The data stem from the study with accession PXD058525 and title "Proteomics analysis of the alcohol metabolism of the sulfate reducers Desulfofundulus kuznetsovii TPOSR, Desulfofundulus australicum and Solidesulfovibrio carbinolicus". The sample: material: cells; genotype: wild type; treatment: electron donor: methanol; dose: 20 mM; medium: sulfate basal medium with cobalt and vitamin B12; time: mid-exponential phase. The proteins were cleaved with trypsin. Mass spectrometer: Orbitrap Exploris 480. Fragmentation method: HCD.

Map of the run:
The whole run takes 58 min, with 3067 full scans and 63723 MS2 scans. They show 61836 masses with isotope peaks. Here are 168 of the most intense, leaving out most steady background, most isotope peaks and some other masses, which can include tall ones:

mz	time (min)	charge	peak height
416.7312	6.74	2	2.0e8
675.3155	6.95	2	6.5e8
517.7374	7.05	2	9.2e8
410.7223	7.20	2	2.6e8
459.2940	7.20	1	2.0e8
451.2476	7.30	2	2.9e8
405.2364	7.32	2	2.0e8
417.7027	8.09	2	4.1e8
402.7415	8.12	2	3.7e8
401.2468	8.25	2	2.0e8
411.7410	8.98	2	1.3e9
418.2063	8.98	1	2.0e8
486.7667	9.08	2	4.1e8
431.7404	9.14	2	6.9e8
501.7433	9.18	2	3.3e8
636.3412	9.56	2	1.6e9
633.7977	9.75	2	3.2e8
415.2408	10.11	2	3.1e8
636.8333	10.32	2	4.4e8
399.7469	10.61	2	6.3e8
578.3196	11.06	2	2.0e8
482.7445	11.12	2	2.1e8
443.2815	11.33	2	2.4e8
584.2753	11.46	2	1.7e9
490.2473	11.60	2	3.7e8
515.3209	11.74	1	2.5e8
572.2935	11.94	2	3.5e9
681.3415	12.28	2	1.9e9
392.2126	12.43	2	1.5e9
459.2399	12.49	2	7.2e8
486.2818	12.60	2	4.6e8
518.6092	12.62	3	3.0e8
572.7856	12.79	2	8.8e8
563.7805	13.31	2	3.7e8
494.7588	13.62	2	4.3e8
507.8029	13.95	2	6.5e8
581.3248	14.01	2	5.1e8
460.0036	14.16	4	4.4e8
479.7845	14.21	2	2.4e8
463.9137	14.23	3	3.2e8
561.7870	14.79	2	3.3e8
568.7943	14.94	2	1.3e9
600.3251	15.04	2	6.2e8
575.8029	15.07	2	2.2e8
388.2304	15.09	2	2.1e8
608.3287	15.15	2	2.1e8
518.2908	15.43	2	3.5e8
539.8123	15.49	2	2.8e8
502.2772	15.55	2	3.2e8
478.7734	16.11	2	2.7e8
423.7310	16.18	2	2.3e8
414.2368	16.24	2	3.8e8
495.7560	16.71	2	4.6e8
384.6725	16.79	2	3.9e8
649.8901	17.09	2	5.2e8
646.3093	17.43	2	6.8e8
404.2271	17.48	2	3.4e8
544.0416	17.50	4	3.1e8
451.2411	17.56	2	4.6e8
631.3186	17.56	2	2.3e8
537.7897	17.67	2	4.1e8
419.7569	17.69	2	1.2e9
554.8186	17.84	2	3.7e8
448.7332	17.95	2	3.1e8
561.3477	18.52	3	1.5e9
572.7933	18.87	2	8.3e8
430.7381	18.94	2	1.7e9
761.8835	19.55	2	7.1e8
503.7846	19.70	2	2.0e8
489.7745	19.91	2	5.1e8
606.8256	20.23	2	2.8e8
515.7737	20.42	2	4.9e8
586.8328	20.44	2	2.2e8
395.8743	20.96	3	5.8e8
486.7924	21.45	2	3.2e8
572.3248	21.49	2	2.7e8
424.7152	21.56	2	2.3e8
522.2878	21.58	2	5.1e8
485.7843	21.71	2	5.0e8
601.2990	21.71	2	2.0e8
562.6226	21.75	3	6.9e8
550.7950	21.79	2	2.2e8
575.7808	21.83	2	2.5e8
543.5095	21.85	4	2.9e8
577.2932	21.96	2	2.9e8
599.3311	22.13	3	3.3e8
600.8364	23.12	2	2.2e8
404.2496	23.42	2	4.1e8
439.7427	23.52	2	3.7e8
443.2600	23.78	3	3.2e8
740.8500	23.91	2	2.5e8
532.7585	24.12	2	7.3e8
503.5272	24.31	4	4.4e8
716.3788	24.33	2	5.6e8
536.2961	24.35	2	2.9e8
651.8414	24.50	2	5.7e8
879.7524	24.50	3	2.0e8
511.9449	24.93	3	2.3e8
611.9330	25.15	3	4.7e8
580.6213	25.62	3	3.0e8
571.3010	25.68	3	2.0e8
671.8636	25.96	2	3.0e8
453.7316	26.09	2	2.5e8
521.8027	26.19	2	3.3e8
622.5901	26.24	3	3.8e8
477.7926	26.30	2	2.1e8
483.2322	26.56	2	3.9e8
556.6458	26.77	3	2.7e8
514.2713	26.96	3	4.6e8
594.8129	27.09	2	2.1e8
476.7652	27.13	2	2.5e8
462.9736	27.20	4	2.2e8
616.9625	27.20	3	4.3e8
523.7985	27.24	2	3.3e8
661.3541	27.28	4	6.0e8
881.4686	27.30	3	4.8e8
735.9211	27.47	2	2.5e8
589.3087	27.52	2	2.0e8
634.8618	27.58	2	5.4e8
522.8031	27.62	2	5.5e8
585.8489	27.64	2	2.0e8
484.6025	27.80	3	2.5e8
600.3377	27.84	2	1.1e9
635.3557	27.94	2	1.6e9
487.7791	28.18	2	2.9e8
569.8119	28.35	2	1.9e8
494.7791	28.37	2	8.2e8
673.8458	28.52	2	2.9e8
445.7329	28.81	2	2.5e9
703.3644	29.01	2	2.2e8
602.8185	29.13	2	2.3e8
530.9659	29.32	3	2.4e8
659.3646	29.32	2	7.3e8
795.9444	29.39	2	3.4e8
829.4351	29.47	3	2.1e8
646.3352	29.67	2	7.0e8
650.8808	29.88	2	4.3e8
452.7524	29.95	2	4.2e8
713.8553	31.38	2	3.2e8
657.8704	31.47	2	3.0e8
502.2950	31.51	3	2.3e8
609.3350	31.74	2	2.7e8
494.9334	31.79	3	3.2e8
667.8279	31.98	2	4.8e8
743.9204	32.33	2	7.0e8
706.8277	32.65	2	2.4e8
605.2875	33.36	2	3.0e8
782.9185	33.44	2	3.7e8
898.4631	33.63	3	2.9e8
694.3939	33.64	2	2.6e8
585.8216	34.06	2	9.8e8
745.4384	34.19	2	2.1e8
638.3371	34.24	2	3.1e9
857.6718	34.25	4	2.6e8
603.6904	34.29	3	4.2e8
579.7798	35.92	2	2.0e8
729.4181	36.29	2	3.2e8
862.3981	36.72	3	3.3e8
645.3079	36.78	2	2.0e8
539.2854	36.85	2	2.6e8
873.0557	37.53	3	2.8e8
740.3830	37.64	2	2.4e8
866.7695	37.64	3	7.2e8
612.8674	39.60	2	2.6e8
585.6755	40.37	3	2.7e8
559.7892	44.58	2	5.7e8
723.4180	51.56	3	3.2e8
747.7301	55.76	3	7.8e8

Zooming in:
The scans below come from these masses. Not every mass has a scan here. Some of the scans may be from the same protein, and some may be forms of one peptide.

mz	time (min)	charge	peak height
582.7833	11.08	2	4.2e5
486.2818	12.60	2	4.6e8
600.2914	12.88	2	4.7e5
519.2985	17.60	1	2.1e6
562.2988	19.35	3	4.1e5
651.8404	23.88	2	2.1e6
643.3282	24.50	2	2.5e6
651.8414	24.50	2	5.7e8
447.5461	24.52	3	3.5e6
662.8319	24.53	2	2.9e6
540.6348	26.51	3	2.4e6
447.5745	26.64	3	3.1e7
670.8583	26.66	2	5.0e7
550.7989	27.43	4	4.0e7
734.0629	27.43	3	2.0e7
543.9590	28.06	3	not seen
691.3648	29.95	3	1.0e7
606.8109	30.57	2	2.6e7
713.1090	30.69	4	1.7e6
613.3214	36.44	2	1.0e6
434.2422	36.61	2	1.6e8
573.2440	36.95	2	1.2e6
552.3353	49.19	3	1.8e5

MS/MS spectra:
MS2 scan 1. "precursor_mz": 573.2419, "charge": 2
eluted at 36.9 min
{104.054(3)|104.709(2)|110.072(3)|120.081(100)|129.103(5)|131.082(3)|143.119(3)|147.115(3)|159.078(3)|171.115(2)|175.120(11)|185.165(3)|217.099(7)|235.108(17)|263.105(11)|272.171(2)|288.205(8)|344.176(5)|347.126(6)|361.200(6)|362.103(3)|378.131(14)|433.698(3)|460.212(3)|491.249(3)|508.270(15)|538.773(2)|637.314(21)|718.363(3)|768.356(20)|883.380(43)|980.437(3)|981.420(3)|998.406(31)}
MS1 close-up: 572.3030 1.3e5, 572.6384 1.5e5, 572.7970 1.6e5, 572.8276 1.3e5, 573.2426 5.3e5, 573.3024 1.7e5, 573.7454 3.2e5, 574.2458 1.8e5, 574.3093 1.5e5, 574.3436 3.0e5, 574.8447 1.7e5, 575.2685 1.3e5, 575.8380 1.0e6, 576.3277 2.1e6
Proposed peptide: FDDMEFWR
Posterior probability: 0.99
Runners-up: -
Peak annotations:
ion	m/z
imm F	120.081
y6	883.380
y7	998.406
y4	637.314
y5	768.356
a2	235.108
y3	508.270
b3	378.131
b2	263.105
y1	175.120
y2	361.200
y2-17	344.176
internal-DDM	362.103
imm M	104.054

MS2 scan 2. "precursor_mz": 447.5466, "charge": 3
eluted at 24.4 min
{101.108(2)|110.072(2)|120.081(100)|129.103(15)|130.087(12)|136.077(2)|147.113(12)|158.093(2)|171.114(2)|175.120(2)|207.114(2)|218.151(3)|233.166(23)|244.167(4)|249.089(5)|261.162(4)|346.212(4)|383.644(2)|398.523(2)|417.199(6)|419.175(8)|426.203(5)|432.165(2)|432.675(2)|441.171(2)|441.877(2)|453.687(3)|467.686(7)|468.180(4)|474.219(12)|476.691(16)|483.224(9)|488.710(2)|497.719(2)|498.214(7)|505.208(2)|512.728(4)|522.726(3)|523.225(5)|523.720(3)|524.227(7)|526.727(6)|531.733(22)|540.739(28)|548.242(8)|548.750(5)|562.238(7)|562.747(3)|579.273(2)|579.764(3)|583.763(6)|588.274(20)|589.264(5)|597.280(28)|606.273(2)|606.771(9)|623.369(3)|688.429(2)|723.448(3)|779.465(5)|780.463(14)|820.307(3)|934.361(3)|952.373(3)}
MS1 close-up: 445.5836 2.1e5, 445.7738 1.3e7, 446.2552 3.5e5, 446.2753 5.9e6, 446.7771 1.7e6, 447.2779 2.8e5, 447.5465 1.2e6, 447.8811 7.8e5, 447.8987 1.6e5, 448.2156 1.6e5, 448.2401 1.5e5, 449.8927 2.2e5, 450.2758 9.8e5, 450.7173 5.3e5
Proposed peptide: FLDNPALADGAAK, carrying a calcium ion in place of two protons (+37.947 Da) at an undetermined site
Posterior probability: 0.90
Runners-up: -
Peak annotations:
ion	m/z
imm F	120.081
y11^2+	540.739
y12^2+	597.280
a2	233.166
y11-18^2+	531.733
y12-18^2+	588.274
y1-18	129.103
y10-18^2+	474.219
y1-17	130.087
y1	147.113
y10^2+	483.224
y9-18^2+	417.199
y9^2+	426.203
y4	346.212
b2	261.162
y2	218.151
y12^3+	398.523
imm K	101.108

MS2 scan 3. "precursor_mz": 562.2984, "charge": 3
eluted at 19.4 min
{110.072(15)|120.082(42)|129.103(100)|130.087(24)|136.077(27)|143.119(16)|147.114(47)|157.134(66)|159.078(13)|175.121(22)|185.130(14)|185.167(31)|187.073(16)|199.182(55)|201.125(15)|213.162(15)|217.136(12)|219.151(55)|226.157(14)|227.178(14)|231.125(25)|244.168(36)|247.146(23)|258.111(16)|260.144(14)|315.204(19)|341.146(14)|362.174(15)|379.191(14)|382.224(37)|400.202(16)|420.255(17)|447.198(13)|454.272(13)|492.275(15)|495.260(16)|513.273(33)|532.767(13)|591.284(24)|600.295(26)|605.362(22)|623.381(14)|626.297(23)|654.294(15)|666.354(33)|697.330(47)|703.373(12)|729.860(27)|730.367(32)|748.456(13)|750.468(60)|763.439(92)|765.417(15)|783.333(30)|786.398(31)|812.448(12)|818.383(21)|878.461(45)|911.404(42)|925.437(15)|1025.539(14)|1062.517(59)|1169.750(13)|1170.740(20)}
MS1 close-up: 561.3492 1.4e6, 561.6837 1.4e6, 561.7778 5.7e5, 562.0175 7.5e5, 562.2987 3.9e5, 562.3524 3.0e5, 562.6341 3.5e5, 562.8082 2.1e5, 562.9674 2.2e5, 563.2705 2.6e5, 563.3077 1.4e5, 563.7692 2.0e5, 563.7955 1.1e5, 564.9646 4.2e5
Proposed peptide: LLMKHPFDTTADAPK
Posterior probability: 0.99
Runners-up: -
Peak annotations:
ion	m/z
y1-18	129.103
y10	1062.517
a2	199.182
y1	147.114
imm F	120.082
y2	244.168
y13^2+ M+1	730.367
y14^2+	786.398
y13^2+	729.860
y11^2+	600.295
y11-18^2+	591.284
y1-17	130.087
b5-18	605.362
y8	818.383
y3	315.204
internal-ADA	258.111
imm H	110.072
b2	227.178
y2-18	226.157
b5	623.381
y7	703.373

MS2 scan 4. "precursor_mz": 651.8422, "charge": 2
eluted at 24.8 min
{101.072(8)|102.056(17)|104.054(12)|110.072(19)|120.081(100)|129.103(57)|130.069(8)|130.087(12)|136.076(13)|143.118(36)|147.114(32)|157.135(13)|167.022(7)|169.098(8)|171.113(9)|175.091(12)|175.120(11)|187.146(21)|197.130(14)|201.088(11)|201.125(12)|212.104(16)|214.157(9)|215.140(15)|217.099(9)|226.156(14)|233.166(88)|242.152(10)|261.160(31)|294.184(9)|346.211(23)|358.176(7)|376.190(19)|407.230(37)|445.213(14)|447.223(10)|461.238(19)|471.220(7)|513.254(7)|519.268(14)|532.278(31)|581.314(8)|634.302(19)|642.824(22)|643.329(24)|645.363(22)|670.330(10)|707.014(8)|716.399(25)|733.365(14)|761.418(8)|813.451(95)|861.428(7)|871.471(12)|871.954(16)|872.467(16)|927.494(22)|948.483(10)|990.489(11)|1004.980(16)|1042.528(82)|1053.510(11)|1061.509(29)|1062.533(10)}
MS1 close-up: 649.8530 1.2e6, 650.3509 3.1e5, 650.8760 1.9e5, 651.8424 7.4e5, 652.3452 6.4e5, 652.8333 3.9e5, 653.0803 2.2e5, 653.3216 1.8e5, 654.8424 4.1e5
Compared with scan 2, this peptide measures about 37.95 Da lighter. Recurring here: scan 2's b2, y1 and y4. Shifted by that mass, divided by the ion's charge: scan 2's y9^2+ to 407.230.
Proposed peptide: FLDNPALADGAAK
Posterior probability: 0.99
Runners-up: -
Peak annotations:
ion	m/z
imm F	120.081
y9	813.451
a2	233.166
y11	1042.528
y1-18	129.103
y9^2+	407.230
y1	147.114
y6	532.278
b2	261.160
y8	716.399
p-17^2+	643.329
y4	346.211
y10	927.494
y7	645.363
y5	461.238
b3	376.190
internal-NP	212.104
y2-17	201.125
y1-17	130.087
internal-PA	169.098
y11-17^2+	513.254
b3-18	358.176

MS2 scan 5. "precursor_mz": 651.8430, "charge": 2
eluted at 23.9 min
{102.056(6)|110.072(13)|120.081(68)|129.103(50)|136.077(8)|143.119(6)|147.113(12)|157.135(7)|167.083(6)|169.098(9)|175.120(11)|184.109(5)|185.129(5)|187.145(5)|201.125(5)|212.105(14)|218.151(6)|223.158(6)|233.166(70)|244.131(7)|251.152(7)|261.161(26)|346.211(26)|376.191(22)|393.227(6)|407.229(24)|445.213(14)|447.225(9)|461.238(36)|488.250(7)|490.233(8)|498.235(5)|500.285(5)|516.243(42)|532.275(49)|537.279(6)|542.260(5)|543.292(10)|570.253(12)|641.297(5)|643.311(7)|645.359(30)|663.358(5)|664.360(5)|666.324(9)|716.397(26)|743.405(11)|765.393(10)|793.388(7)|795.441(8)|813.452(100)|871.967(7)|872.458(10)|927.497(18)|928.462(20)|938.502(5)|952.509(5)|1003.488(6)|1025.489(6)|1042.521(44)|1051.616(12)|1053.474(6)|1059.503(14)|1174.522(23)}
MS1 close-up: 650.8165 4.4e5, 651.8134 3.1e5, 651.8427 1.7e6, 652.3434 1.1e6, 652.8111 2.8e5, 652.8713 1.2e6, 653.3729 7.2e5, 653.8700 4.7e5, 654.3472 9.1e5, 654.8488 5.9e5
The same precursor as scan 4. Recurring here: scan 4's y5, y6, y7, y8, y9, y9^2+, y10 and y11.
Proposed peptide: FLDNPALADGAAK
Posterior probability: 0.99
Runners-up: -
Peak annotations:
ion	m/z
y9	813.452
a2	233.166
imm F	120.081
y1-18	129.103
y6	532.275
y11	1042.521
y5	461.238
y7	645.359
b2	261.161
y8	716.397
y4	346.211
y9^2+	407.229
b3	376.191
y10	927.497
internal-NP	212.105
y1	147.113
b5-17	570.253
internal-PA	169.098
y9-18	795.441
b4	490.233
y2	218.151
y11-17	1025.489
b6-17	641.297
y2-17	201.125
internal-NP-28	184.109
Probable second peptide in the scan: LANMESLPEAAR/2 at m/z 651.34, with y1 175.120, b2 185.129, y5 543.292, y7 743.405, y8 872.458, y9 1003.488

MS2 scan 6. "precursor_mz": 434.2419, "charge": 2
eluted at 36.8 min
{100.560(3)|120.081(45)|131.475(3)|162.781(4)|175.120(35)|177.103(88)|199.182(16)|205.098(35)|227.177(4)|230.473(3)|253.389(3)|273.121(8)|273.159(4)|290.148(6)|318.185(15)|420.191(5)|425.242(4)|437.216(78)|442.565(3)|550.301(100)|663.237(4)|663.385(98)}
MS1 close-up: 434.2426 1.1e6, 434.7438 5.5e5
Proposed peptide: GFLIFDR
Posterior probability: 0.99
Runners-up: -
Peak annotations:
ion	m/z
y4	550.301
y5	663.385
a2	177.103
y3	437.216
imm F	120.081
b2	205.098
y1	175.120
internal-LI-28	199.182
b3	318.185
y2-17	273.121
y2	290.148
y3-17	420.191
internal-LI	227.177

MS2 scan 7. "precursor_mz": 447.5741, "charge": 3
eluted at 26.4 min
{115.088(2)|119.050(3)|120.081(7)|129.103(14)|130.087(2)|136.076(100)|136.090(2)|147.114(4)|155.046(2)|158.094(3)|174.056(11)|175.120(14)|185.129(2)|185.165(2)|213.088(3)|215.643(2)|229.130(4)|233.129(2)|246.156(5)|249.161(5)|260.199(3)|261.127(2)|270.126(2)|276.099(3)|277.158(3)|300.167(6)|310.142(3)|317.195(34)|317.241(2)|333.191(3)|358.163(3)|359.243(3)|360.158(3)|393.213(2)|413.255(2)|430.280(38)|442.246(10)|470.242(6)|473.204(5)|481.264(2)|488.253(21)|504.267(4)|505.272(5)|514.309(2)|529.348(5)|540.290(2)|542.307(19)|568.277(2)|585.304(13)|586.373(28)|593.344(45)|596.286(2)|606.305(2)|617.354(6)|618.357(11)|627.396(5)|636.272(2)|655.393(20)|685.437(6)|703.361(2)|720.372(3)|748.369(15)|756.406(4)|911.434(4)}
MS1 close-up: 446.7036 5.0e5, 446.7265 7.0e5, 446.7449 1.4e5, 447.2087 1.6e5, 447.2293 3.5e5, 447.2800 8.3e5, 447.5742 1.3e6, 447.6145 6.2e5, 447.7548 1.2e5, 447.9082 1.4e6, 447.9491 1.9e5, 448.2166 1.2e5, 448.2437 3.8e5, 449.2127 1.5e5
Proposed peptide: KFPDPYYIAAR
Posterior probability: 0.99
Runners-up: -
Peak annotations:
ion	m/z
imm Y	136.076
y5	593.344
y4	430.280
y3	317.195
b4	488.253
b6	748.369
y1	175.120
b5	585.304
imm F	120.081
b4-18	470.242
y3-17	300.167
internal-PDPY	473.204
internal-YI-28	249.161
y2	246.156
y6	756.406
b7	911.434
y2-17	229.130
internal-PDP	310.142
y1-17	158.094
internal-PD	213.088
a6	720.372
internal-YI	277.158
internal-FPD	360.158
y4-17	413.255
b5-17	568.277
y4^2+	215.643
internal-PY	261.127
internal-PY-28	233.129
internal-IA	185.129
internal-PDPYY	636.272
Probable second peptide in the scan: RAAATALVGGLALR/3 at m/z 447.28, with y3 359.243, y5 529.348, b6 542.307, y6 586.373, b7 655.393, y7 685.437

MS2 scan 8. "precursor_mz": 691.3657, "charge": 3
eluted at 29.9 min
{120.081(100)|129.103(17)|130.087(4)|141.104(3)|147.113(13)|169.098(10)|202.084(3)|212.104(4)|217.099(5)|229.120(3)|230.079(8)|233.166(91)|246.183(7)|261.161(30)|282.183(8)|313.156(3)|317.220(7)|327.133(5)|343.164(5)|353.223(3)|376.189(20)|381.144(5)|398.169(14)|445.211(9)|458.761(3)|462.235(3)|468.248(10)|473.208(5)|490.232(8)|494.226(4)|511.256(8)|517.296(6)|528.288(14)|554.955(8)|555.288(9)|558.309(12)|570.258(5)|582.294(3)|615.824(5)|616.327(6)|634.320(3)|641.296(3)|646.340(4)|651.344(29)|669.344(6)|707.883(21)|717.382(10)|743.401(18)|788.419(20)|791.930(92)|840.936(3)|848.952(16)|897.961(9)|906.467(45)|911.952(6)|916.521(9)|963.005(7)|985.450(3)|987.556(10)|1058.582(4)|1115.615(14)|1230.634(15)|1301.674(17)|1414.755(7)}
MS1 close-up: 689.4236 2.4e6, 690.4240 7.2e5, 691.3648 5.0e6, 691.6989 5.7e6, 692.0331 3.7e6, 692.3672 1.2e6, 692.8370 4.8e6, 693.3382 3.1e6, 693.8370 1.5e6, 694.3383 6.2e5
Against scan 5, this peptide measures about 769.40 Da heavier. Recurring here: scan 5's b2, b3, b4 and y1. Moved by the same mass: that scan's y2 to 987.556 (y10 here), y4 to 1115.615 (y12 here), y5 to 1230.634 (y13 here), y6 to 1301.674 (y14 here), y7 to 1414.755 (y15 here).
Proposed peptide: FLDNPALADGAAKAAEAEAVK
Posterior probability: 0.99
Runners-up: -
Peak annotations:
ion	m/z
imm F	120.081
y17^2+	791.930
a2	233.166
y19^2+	906.467
b2	261.161
y14^2+	651.344
y15^2+	707.883
y8	788.419
b3	376.189
y16^2+	743.401
y14	1301.674
y1-18	129.103
y18^2+	848.952
y13	1230.634
y12	1115.615
internal-DNPA	398.169
y1	147.113
y12^2+	558.309
y10	987.556
internal-PA	169.098
y7	717.382
internal-PALAD	468.248
y9	916.521
y19-17^2+	897.961
internal-DN	230.079
b4	490.232
internal-PAL	282.183
y15	1414.755
y20^2+	963.005
y3	317.220
y2	246.183
y13^2+ M+1	616.327
y5	517.296
b14-18^2+	669.344
y13^2+	615.824
internal-DNP	327.133
internal-LDN	343.164
b5-17	570.258
b4-17	473.208
y11	1058.582
y1-17	130.087
internal-NP	212.104
y6	646.340
b13-17^2+	634.320
internal-PALA	353.223
internal-DN-28	202.084
a4	462.235
internal-LD	229.120
b6-17	641.296
internal-PA-28	141.104
y9^2+	458.761

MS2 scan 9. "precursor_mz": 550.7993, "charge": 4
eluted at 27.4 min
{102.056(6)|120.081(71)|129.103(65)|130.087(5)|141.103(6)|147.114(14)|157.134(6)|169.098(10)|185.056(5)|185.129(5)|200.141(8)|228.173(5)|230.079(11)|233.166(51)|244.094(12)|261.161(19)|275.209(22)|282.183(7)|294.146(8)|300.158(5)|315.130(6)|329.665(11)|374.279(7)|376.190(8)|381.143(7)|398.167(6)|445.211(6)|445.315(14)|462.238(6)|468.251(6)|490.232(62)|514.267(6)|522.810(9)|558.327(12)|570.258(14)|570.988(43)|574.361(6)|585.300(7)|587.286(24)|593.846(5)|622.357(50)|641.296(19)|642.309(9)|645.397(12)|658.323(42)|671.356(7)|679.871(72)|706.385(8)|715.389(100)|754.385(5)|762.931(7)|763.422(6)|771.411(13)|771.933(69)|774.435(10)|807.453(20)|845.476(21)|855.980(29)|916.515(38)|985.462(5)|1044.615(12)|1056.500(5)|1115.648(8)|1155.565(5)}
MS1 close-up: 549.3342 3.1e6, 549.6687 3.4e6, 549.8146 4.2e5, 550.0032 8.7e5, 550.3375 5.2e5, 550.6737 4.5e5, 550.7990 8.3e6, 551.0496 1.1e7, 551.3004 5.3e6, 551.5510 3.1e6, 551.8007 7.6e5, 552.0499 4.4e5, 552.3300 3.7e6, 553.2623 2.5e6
Compared with scan 8, this peptide measures about 128.09 Da heavier. Recurring here: scan 8's b2, b3, b4 and y1. Moved by the same mass: that scan's y2 to 374.279 (y3 here), y3 to 445.315 (y4 here), y5 to 645.397 (y6 here), y6 to 774.435 (y7 here), y7 to 845.476 (y8 here).
Proposed peptide: FLDNPALADGAAKAAEAEAVKK
Posterior probability: 0.99
Runners-up: -
Peak annotations:
ion	m/z
y15^2+	715.389
y14^2+	679.871
imm F	120.081
y16^2+	771.933
y1-18	129.103
b4	490.232
a2	233.166
y13^2+	622.357
y18^3+	570.988
b6	658.323
y9	916.515
y18^2+	855.980
b5	587.286
y2	275.209
y8	845.476
y17^2+	807.453
b6-17	641.296
b2	261.161
y4	445.315
b5-17	570.258
y1	147.114
b7	771.411
y11^2+	558.327
y6	645.397
internal-ADG	244.094
y10	1044.615
internal-DN	230.079
internal-PA	169.098
y7	774.435
y10^2+	522.810
internal-AK	200.141
b3	376.190
y11	1115.648
y15-18^2+	706.385
y16-18^2+	762.931
y3	374.279
y14-17^2+	671.356
internal-PAL	282.183
internal-ADGA	315.130
internal-AL-28	157.134
imm E	102.056
y5	574.361
internal-DNPA	398.167
internal-PA-28	141.103
a4	462.238
y16-17^2+	763.422
internal-PALAD	468.251
y12^2+	593.846
b7-17	754.385
internal-LAD	300.158
internal-AL	185.129
internal-VK	228.173
y1-17	130.087

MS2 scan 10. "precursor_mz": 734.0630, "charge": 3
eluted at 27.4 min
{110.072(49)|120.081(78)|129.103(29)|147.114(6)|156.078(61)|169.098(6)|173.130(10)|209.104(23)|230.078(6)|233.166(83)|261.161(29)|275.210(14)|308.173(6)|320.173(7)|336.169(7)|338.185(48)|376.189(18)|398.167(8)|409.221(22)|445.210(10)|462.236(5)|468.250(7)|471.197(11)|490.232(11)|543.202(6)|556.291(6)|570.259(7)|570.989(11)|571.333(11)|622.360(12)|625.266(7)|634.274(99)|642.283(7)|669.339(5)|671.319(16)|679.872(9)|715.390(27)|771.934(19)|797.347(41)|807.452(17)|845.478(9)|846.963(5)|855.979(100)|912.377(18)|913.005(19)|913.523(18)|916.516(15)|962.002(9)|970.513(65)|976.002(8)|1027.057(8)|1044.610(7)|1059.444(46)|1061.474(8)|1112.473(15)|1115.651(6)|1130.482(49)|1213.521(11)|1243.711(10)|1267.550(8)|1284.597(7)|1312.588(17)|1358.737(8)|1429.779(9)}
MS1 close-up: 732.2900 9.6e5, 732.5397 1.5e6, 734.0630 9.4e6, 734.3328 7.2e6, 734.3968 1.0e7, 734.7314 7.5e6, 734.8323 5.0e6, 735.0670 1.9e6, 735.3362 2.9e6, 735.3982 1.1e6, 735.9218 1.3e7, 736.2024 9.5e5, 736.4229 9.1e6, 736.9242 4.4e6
Same neutral mass as scan 9, at another charge and at about the same time. Shared peaks include scan 9's y10, y11, y13^2+, y14^2+, y15^2+, y16^2+, y17^2+ and y18^2+.
Proposed peptide: FLDNPALADGAAKAAEAEAVKK
Posterior probability: 0.99
Runners-up: -
Peak annotations:
ion	m/z
y18^2+	855.979
a2	233.166
imm F	120.081
y20^2+	970.513
b2	261.161
y1-18	129.103
y15^2+	715.390
y19^2+	913.005
y16^2+	771.934
b3	376.189
y17^2+	807.452
y9	916.516
y2	275.210
y13^2+	622.360
b4	490.232
y13	1243.711
y20-17^2+	962.002
y8	845.478
y14^2+	679.872
y15	1429.779
internal-DNPA	398.167
y14	1358.737
y21^2+	1027.057
b5-17	570.259
y10	1044.610
internal-PALAD	468.250
y11	1115.651
internal-PA	169.098
internal-DN	230.078
y1	147.114
a4	462.236

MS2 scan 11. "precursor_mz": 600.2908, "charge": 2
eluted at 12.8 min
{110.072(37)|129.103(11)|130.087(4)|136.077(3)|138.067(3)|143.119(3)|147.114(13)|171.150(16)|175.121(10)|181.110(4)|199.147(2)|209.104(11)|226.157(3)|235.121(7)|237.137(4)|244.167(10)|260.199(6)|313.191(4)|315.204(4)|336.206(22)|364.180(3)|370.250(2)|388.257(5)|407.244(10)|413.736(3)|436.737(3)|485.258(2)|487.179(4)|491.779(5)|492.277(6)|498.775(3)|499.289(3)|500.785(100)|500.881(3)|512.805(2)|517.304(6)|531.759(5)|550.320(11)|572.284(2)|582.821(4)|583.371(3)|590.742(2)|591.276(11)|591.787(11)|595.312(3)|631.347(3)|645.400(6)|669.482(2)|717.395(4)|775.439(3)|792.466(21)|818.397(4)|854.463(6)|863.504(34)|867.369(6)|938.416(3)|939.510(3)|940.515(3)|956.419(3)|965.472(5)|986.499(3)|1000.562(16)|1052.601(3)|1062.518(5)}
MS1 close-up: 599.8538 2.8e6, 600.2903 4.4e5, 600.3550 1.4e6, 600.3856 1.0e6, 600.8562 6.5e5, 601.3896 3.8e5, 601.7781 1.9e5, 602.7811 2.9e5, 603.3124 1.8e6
Relative to scan 3, the neutral mass is about 485.31 Da lighter. The peaks in common include scan 3's y1, y2, y3, y8 and y10.
Proposed peptide: HPFDTTADAPK
Posterior probability: 0.99
Runners-up: -
Peak annotations:
ion	m/z
imm H	110.072
y1	147.114
y1-18	129.103
y2	244.167
b2	235.121
b8-18	867.369
y10	1062.518
y9	965.472
y10^2+	531.759
y8	818.397
y3	315.204
y1-17	130.087
b3-18	364.180
b9-18	938.416
b9	956.419
y2-18	226.157
Probable second peptide in the scan: VVHAFKEQLK/2 at m/z 599.85, with b2 199.147, y2 260.199, b3 336.206, y3 388.257, b4 407.244, y4 517.304, y5 645.400, y6 792.466, y7 863.504, b8 939.510, y8 1000.562, b9 1052.601

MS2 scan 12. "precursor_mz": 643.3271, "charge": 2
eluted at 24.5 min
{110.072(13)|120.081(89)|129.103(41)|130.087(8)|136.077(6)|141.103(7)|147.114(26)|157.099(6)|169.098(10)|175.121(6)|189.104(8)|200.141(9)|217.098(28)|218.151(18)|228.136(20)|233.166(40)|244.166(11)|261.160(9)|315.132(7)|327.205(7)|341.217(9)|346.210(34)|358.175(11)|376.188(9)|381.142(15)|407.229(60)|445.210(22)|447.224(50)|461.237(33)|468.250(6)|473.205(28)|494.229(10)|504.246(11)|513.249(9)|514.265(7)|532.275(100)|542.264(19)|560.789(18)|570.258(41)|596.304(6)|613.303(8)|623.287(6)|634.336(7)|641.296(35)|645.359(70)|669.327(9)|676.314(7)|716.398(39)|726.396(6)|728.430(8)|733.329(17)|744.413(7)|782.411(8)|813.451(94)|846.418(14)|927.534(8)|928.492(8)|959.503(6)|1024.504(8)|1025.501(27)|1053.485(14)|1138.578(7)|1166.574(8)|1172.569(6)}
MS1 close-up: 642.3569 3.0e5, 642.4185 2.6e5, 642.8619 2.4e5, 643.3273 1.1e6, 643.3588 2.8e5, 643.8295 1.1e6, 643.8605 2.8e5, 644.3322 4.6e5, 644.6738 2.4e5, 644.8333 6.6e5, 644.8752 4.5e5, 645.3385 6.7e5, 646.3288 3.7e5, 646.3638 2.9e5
Compared with scan 4, the neutral mass is about 17.03 Da lighter. Recurring here: scan 4's y1, y4, y5, y6, y7, y8, y9 and y9^2+. Moved by the same mass: that scan's y11 to 1025.501.
Proposed peptide: FLDN[Ammonia-loss]PALADGAAK
Posterior probability: 0.90
Runners-up: -
Peak annotations:
ion	m/z
y6	532.275
y9	813.451
imm F	120.081
y7	645.359
y9^2+	407.229
y10-17^2+	447.224
y1-18	129.103
b5	570.258
a2	233.166
y8	716.398
b6	641.296
y4	346.210
y5	461.237
b4	473.205
y11	1025.501
y1	147.114
a4	445.210
a5	542.264
y2	218.151
y12-18^2+	560.789
internal-DN[Ammonia-loss]PA	381.142
b3-18	358.175
y11-18^2+	504.246
internal-PA	169.098
b3	376.188
y2-18	200.141
b2	261.160
y11^2+	513.249
a6	613.303
y1-17	130.087
y12	1138.578
y6-18	514.265
internal-ADGA	315.132
internal-PA-28	141.103
b6-18	623.287
internal-PALAD	468.250

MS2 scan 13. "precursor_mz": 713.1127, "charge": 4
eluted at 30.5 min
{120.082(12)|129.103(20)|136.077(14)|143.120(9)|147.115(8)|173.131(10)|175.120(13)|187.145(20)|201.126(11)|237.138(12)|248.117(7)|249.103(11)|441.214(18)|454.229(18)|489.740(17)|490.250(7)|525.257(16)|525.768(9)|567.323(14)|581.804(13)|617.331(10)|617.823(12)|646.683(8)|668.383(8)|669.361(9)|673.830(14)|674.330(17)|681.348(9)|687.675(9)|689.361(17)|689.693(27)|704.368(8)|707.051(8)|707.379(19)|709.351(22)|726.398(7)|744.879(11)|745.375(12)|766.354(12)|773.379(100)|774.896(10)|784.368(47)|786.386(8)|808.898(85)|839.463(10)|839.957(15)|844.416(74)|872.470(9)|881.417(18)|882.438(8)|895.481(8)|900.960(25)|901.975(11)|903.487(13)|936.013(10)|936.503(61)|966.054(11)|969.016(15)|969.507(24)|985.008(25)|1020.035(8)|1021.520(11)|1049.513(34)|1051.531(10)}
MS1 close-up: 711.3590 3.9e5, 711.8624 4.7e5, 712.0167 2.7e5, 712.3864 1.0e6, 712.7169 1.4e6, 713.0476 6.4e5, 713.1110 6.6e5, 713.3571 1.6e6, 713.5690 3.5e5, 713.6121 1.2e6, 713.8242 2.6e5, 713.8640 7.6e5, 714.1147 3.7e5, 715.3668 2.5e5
Proposed peptide: VHVGFEDPPALAAGAASEEEALGHYRR
Posterior probability: 0.99
Runners-up: -
Peak annotations:
ion	m/z
y14^2+	773.379
y15^2+	808.898
y16^2+	844.416
b7	784.368
b10	1049.513
y20^3+ M+1	689.693
y19^2+	985.008
y17^2+	900.960
y12^2+	709.351
b8	881.417
b8^2+	441.214
b9^2+	489.740
y20^3+	689.361
y11^2+ M+1	674.330
b10^2+	525.257
imm Y	136.077
y11^2+	673.830
y1	175.120
b11^2+	581.804
b2	237.138
b7-18	766.354
imm F	120.082
y13^2+ M+1	745.375
y13^2+	744.879
a10	1021.520
b14^2+	681.348

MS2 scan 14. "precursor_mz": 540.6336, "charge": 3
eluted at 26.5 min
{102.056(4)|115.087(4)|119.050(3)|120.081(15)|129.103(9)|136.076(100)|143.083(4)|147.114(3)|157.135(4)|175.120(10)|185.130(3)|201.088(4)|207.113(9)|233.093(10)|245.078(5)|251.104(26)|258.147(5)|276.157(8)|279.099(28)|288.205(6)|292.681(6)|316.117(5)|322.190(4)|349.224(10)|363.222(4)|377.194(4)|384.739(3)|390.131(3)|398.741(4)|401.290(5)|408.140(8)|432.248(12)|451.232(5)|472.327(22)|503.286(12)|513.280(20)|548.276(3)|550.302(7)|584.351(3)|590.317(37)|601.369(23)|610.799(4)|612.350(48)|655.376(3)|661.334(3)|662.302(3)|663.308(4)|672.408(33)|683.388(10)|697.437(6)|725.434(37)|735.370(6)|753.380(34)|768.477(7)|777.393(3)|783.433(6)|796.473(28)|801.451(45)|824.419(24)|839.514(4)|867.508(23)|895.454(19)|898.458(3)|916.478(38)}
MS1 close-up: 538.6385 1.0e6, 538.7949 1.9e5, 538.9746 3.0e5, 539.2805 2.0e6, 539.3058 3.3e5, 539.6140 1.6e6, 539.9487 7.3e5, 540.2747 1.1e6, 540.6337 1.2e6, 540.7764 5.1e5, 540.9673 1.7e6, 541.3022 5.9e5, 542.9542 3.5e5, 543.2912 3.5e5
Proposed peptide: ALRGDVLAAYSAGVEK
Posterior probability: 0.99
Runners-up: -
Peak annotations:
ion	m/z
imm Y	136.076
b6	612.350
b7	725.434
y6	590.317
y7	753.380
b8	796.473
internal-YS	251.104
y8	824.419
b9	867.508
b5	513.280
y9	895.454
y4	432.248
y5	503.286
internal-YS-18	233.093
y1-18	129.103
y2	276.157
a8	768.477
b11-18^2+	550.302
y7-18	735.370
a7	697.437
y2-18	258.147
y7^2+	377.194
a2	157.135
a9	839.514
b7^2+	363.222
internal-AA	143.083
b8^2+	398.741
internal-AA-28	115.087
imm E	102.056
y1	147.114
b2	185.130
a6	584.351

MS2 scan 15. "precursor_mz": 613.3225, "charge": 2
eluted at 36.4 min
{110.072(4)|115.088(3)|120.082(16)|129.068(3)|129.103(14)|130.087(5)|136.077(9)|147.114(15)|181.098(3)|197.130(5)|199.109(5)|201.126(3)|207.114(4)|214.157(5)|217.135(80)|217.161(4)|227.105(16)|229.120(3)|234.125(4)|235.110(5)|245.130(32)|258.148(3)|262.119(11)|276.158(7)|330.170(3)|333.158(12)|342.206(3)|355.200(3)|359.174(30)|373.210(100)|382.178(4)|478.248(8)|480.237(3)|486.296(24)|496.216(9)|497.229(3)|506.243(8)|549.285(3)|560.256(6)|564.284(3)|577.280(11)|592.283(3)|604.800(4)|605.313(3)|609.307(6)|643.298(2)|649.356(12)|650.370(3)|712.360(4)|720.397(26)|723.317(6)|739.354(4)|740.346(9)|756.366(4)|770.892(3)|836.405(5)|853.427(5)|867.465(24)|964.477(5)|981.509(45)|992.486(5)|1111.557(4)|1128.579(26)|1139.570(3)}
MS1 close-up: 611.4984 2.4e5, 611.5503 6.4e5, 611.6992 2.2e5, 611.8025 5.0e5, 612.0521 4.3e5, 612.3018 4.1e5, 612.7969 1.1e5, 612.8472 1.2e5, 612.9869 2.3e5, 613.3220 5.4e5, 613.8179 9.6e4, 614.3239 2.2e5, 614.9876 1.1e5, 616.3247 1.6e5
Proposed peptide: no peptide assigned

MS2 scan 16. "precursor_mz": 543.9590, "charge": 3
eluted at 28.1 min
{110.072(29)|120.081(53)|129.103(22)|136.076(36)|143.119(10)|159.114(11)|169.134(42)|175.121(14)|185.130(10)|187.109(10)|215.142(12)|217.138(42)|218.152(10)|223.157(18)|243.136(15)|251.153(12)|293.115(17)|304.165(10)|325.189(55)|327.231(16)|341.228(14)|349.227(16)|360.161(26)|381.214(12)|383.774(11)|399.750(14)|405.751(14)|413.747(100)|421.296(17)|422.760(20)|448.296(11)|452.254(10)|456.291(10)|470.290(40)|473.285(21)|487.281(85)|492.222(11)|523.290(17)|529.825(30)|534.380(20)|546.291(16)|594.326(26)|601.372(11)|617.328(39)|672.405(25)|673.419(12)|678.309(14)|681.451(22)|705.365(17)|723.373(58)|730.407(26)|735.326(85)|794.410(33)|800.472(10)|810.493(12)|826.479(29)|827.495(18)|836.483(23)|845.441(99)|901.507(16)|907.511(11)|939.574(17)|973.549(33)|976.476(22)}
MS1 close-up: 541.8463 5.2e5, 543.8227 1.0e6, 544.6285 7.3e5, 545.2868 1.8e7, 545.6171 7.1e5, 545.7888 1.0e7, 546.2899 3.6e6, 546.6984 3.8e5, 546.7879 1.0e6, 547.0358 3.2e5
Proposed peptide: TAHQTLAALEAAAYAK
Posterior probability: 0.99
Runners-up: -
Peak annotations:
ion	m/z
b7	723.373
imm Y	136.076
b8	794.410
imm H	110.072
y6	594.326
y1-18	129.103
b7-18	705.365
y5	523.290
y3	381.214
b9	907.511
y2	218.152
y4	452.254

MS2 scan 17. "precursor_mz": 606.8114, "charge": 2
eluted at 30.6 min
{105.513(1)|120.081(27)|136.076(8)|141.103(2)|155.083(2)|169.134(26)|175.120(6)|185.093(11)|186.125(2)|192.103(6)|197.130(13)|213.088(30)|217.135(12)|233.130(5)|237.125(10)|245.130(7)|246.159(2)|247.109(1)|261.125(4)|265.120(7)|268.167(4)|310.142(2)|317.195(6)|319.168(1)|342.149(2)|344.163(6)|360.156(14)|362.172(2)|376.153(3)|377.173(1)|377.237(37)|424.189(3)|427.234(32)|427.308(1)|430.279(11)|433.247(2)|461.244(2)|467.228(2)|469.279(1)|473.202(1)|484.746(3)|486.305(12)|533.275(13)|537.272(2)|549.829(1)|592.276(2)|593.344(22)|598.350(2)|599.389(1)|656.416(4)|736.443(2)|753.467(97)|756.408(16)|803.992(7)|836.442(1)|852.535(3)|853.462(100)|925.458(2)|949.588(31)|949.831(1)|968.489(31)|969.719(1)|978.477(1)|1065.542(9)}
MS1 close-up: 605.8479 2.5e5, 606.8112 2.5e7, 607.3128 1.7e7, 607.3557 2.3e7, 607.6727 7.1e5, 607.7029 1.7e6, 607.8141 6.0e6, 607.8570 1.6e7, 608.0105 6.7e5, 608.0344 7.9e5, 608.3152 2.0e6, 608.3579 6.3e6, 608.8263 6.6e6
Against scan 7, this peptide measures about 128.09 Da lighter. Recurring here: that scan's y1, y2, y3, y4, y5 and y6. Moved by the same mass: that scan's b4 to 360.156 (b3 here).
Proposed peptide: FPDPYYIAAR
Posterior probability: 0.99
Runners-up: -
Peak annotations:
ion	m/z
y7	853.462
y7^2+	427.234
y8	968.489
internal-PD	213.088
imm F	120.081
y5	593.344
y6	756.408
b3	360.156
y9^2+	533.275
a2	217.135
internal-PD-28	185.093
y4	430.279
y9	1065.542
imm Y	136.076
b2	245.130
y1	175.120
y3	317.195
internal-PY-28	233.130
internal-PY	261.125
internal-PYY	424.189
internal-DPY	376.153
y8^2+	484.746
b3-18	342.149
internal-PDP	310.142
y2	246.159
internal-PYYI	537.272
y7-17	836.442
internal-PDPY	473.202
Probable second peptide in the scan: YTPVPGIPTLR/2 at m/z 607.36, with b2 265.120, b3 362.172, b4 461.244, y4 486.305, y5 599.389, y6 656.416, y7 753.467, y8 852.535, y9 949.588

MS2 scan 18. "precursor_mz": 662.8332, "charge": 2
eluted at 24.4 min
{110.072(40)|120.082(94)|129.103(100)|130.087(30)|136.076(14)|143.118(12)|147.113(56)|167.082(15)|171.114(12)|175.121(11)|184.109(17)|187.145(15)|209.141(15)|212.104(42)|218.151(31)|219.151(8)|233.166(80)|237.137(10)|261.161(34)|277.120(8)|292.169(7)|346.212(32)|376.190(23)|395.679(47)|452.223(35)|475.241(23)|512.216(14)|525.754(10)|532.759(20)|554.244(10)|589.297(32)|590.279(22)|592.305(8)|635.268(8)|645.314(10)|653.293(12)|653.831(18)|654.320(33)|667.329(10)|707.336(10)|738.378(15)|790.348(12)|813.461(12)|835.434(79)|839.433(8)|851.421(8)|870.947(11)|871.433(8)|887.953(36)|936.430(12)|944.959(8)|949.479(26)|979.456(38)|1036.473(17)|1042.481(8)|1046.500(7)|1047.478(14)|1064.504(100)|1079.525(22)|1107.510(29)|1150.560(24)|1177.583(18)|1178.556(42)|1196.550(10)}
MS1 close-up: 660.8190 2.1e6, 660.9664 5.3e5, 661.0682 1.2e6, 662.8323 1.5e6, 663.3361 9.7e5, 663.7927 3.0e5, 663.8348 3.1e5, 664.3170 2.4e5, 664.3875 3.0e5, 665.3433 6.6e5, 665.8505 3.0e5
Against scan 5, this peptide measures about 21.98 Da heavier. The peaks in common include that scan's b2, b3, y1, y2 and y4. Moved by the same mass: that scan's y7 to 667.329, y8 to 738.378, y9 to 835.434, y10 to 949.479, y11 to 1064.504.
Proposed peptide: FLDNPALADGAAK and a sodium ion in place of a proton (+21.982 Da), position not fixed by the fragments
Posterior probability: 0.90
Runners-up: -
Peak annotations:
ion	m/z
y11	1064.504
y1-18	129.103
imm F	120.082
a2	233.166
y9	835.434
y1	147.113
b12	1178.556
internal-NP	212.104
b9	979.456
b2	261.161
p-17^2+	654.320
y12^2+	589.297
y4	346.212
y2	218.151
y1-17	130.087
b11	1107.510
y10	949.479
a12	1150.560
y10^2+	475.241
b3	376.190
a11	1079.525
y11^2+	532.759
p-18^2+	653.831
y12	1177.583
internal-NP-28	184.109
b10	1036.473
y8	738.378
y11-17	1047.478
y7	667.329
y11-18	1046.500

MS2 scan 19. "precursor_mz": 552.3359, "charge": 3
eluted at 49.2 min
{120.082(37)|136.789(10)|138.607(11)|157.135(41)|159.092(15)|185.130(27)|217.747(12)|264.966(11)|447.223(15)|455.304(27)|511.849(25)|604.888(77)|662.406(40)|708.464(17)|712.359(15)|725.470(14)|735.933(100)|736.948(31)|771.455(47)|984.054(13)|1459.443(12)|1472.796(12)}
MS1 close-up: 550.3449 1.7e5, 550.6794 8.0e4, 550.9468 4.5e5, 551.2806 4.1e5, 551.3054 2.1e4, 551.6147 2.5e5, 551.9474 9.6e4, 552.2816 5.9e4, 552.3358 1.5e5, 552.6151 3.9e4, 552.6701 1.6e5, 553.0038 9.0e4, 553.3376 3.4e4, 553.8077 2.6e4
Proposed peptide: LAFDWLALPLALRR
Posterior probability: 0.99
Runners-up: -
Peak annotations:
ion	m/z
y12^2+	735.933
y10^2+	604.888
y13^2+	771.455
a2	157.135
y11^2+	662.406
imm F	120.082
b2	185.130
y8^2+	455.304
y9^2+	511.849
y6-17	708.464
b4	447.223
imm W	159.092
y6	725.470

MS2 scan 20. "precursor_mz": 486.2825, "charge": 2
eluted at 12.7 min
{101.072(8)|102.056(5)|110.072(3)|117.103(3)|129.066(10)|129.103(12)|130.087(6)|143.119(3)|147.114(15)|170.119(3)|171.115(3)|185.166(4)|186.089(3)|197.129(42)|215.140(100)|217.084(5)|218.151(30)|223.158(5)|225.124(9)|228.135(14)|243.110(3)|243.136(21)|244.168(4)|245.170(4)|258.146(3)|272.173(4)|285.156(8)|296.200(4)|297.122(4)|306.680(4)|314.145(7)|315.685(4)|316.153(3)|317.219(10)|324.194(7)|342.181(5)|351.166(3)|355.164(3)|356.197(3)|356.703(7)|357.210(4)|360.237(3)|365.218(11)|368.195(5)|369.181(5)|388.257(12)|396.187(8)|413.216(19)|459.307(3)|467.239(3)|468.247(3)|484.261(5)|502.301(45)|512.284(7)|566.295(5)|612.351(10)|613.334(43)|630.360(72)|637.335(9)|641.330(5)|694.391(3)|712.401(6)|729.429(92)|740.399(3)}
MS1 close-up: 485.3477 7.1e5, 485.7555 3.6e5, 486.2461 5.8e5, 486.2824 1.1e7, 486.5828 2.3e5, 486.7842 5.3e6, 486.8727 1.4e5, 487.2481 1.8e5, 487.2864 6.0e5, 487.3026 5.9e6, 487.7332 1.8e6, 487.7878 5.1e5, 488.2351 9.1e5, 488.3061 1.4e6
Proposed peptide: EIVQNAVAK
Posterior probability: 0.99
Runners-up: -
Peak annotations:
ion	m/z
a2	215.140
y7	729.429
y6	630.360
y5	502.301
y6-17	613.334
y2	218.151
b2	243.136
internal-VQNA	413.216
y1	147.114
internal-VQ	228.135
y4	388.257
y1-18	129.103
y7^2+	365.218
y3	317.219
b2-18	225.124
b6-18	637.335
imm Q	101.072
internal-NAV	285.156
internal-QNA	314.145
y7-17^2+	356.703
b3-18	324.194
y1-17	130.087
y7-17	712.401
b5-18	566.295
internal-VQN	342.181
a1	102.056
y6^2+	315.685
internal-NA	186.089
internal-QN	243.110
internal-NAVA	356.197
internal-AV-28	143.119
internal-AV	171.115

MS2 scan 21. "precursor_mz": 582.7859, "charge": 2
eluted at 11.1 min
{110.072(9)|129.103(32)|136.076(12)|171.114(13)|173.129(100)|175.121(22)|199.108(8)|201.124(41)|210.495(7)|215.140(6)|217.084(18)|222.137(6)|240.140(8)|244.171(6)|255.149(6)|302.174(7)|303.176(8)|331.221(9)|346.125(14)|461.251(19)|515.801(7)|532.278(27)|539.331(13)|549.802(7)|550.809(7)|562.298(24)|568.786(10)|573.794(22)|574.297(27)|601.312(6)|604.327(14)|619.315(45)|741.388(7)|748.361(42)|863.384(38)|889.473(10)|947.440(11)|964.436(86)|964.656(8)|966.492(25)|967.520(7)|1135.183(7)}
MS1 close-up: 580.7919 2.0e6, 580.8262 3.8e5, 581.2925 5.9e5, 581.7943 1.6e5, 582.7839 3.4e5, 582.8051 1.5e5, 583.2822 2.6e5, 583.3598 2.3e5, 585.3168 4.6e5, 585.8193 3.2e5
Proposed peptide: SITDEGTGTAGR
Posterior probability: 0.90
Runners-up: -
Peak annotations:
ion	m/z
a2	173.129
y10	964.436
y7	619.315
y8	748.361
b2	201.124
y9	863.384
y6	562.298
y1	175.121
y5	461.251
internal-TD	217.084
internal-TDE	346.125
y3	303.176
b3	302.174
internal-IT	215.140
y7-18	601.312

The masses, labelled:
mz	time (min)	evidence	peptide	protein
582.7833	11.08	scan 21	SITDEGTGTAGR	Hydrogenase (A0A4P6HFE0)
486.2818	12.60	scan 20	EIVQNAVAK	Hydrogenase (A0A4P6HFE0)
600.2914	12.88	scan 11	HPFDTTADAPK	Alpha/beta hydrolase (A0A4P6HUS7)
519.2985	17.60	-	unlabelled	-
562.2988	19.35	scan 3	LLMKHPFDTTADAPK	Alpha/beta hydrolase (A0A4P6HUS7)
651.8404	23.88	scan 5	FLDNPALADGAAK	Hydrogenase (A0A4P6HFE0)
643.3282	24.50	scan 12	FLDN[Ammonia-loss]PALADGAAK	Hydrogenase (A0A4P6HFE0)
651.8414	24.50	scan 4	FLDNPALADGAAK	Hydrogenase (A0A4P6HFE0)
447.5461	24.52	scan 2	FLDNPALADGAAK with a calcium ion in place of two protons (+37.947 Da); the site is not settled	Hydrogenase (A0A4P6HFE0)
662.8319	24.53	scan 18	FLDNPALADGAAK and a sodium ion in place of a proton (+21.982 Da), position not fixed by the fragments	Hydrogenase (A0A4P6HFE0)
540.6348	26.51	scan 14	ALRGDVLAAYSAGVEK	Arsenate reductase (A0A4V0YQC3)
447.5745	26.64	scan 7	KFPDPYYIAAR	Hydrogenase (A0A4P6HFE0)
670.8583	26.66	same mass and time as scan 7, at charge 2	KFPDPYYIAAR	Hydrogenase (A0A4P6HFE0)
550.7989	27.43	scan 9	FLDNPALADGAAKAAEAEAVKK	Hydrogenase (A0A4P6HFE0)
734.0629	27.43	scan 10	FLDNPALADGAAKAAEAEAVKK	Hydrogenase (A0A4P6HFE0)
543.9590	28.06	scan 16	TAHQTLAALEAAAYAK	Glycosyltransferase family 1 protein (A0A4V0YQY5)
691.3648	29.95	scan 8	FLDNPALADGAAKAAEAEAVK	Hydrogenase (A0A4P6HFE0)
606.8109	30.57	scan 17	FPDPYYIAAR	Hydrogenase (A0A4P6HFE0)
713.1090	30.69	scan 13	VHVGFEDPPALAAGAASEEEALGHYRR	Arsenate reductase (A0A4V0YQC3)
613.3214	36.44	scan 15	unlabelled	-
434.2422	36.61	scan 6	GFLIFDR	Hydrogenase (A0A4P6HFE0)
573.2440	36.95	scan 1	FDDMEFWR	Hydrogenase (A0A4P6HFE0)
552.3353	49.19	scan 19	LAFDWLALPLALRR	Glycosyltransferase family 1 protein (A0A4V0YQY5)

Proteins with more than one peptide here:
- Scans 1, 2, 4, 5, 6, 7, 8, 9, 10, 12, 17, 18, 20 and 21: 9 peptides of Hydrogenase (C3Y92_00580, A0A4P6HFE0, Solidesulfovibrio carbinolicus). These scans cover residues 106-112, 118-128, 183-204, 227-234, 257-268 and 337-345 of its 348 residues.
- Scans 3 and 11: 2 peptides of Alpha/beta hydrolase (C3Y92_19250, A0A4P6HUS7, Solidesulfovibrio carbinolicus). These scans cover residues 196-210 of its 275 residues.
- Scans 13 and 14: 2 peptides of Arsenate reductase (C3Y92_00520, A0A4V0YQC3, Solidesulfovibrio carbinolicus). These scans cover residues 24-39 and 97-123 of its 141 residues.
- Scans 16 and 19: 2 peptides of Glycosyltransferase family 1 protein (C3Y92_12110, A0A4V0YQY5, Solidesulfovibrio carbinolicus). These scans cover residues 64-77 and 352-367 of its 367 residues.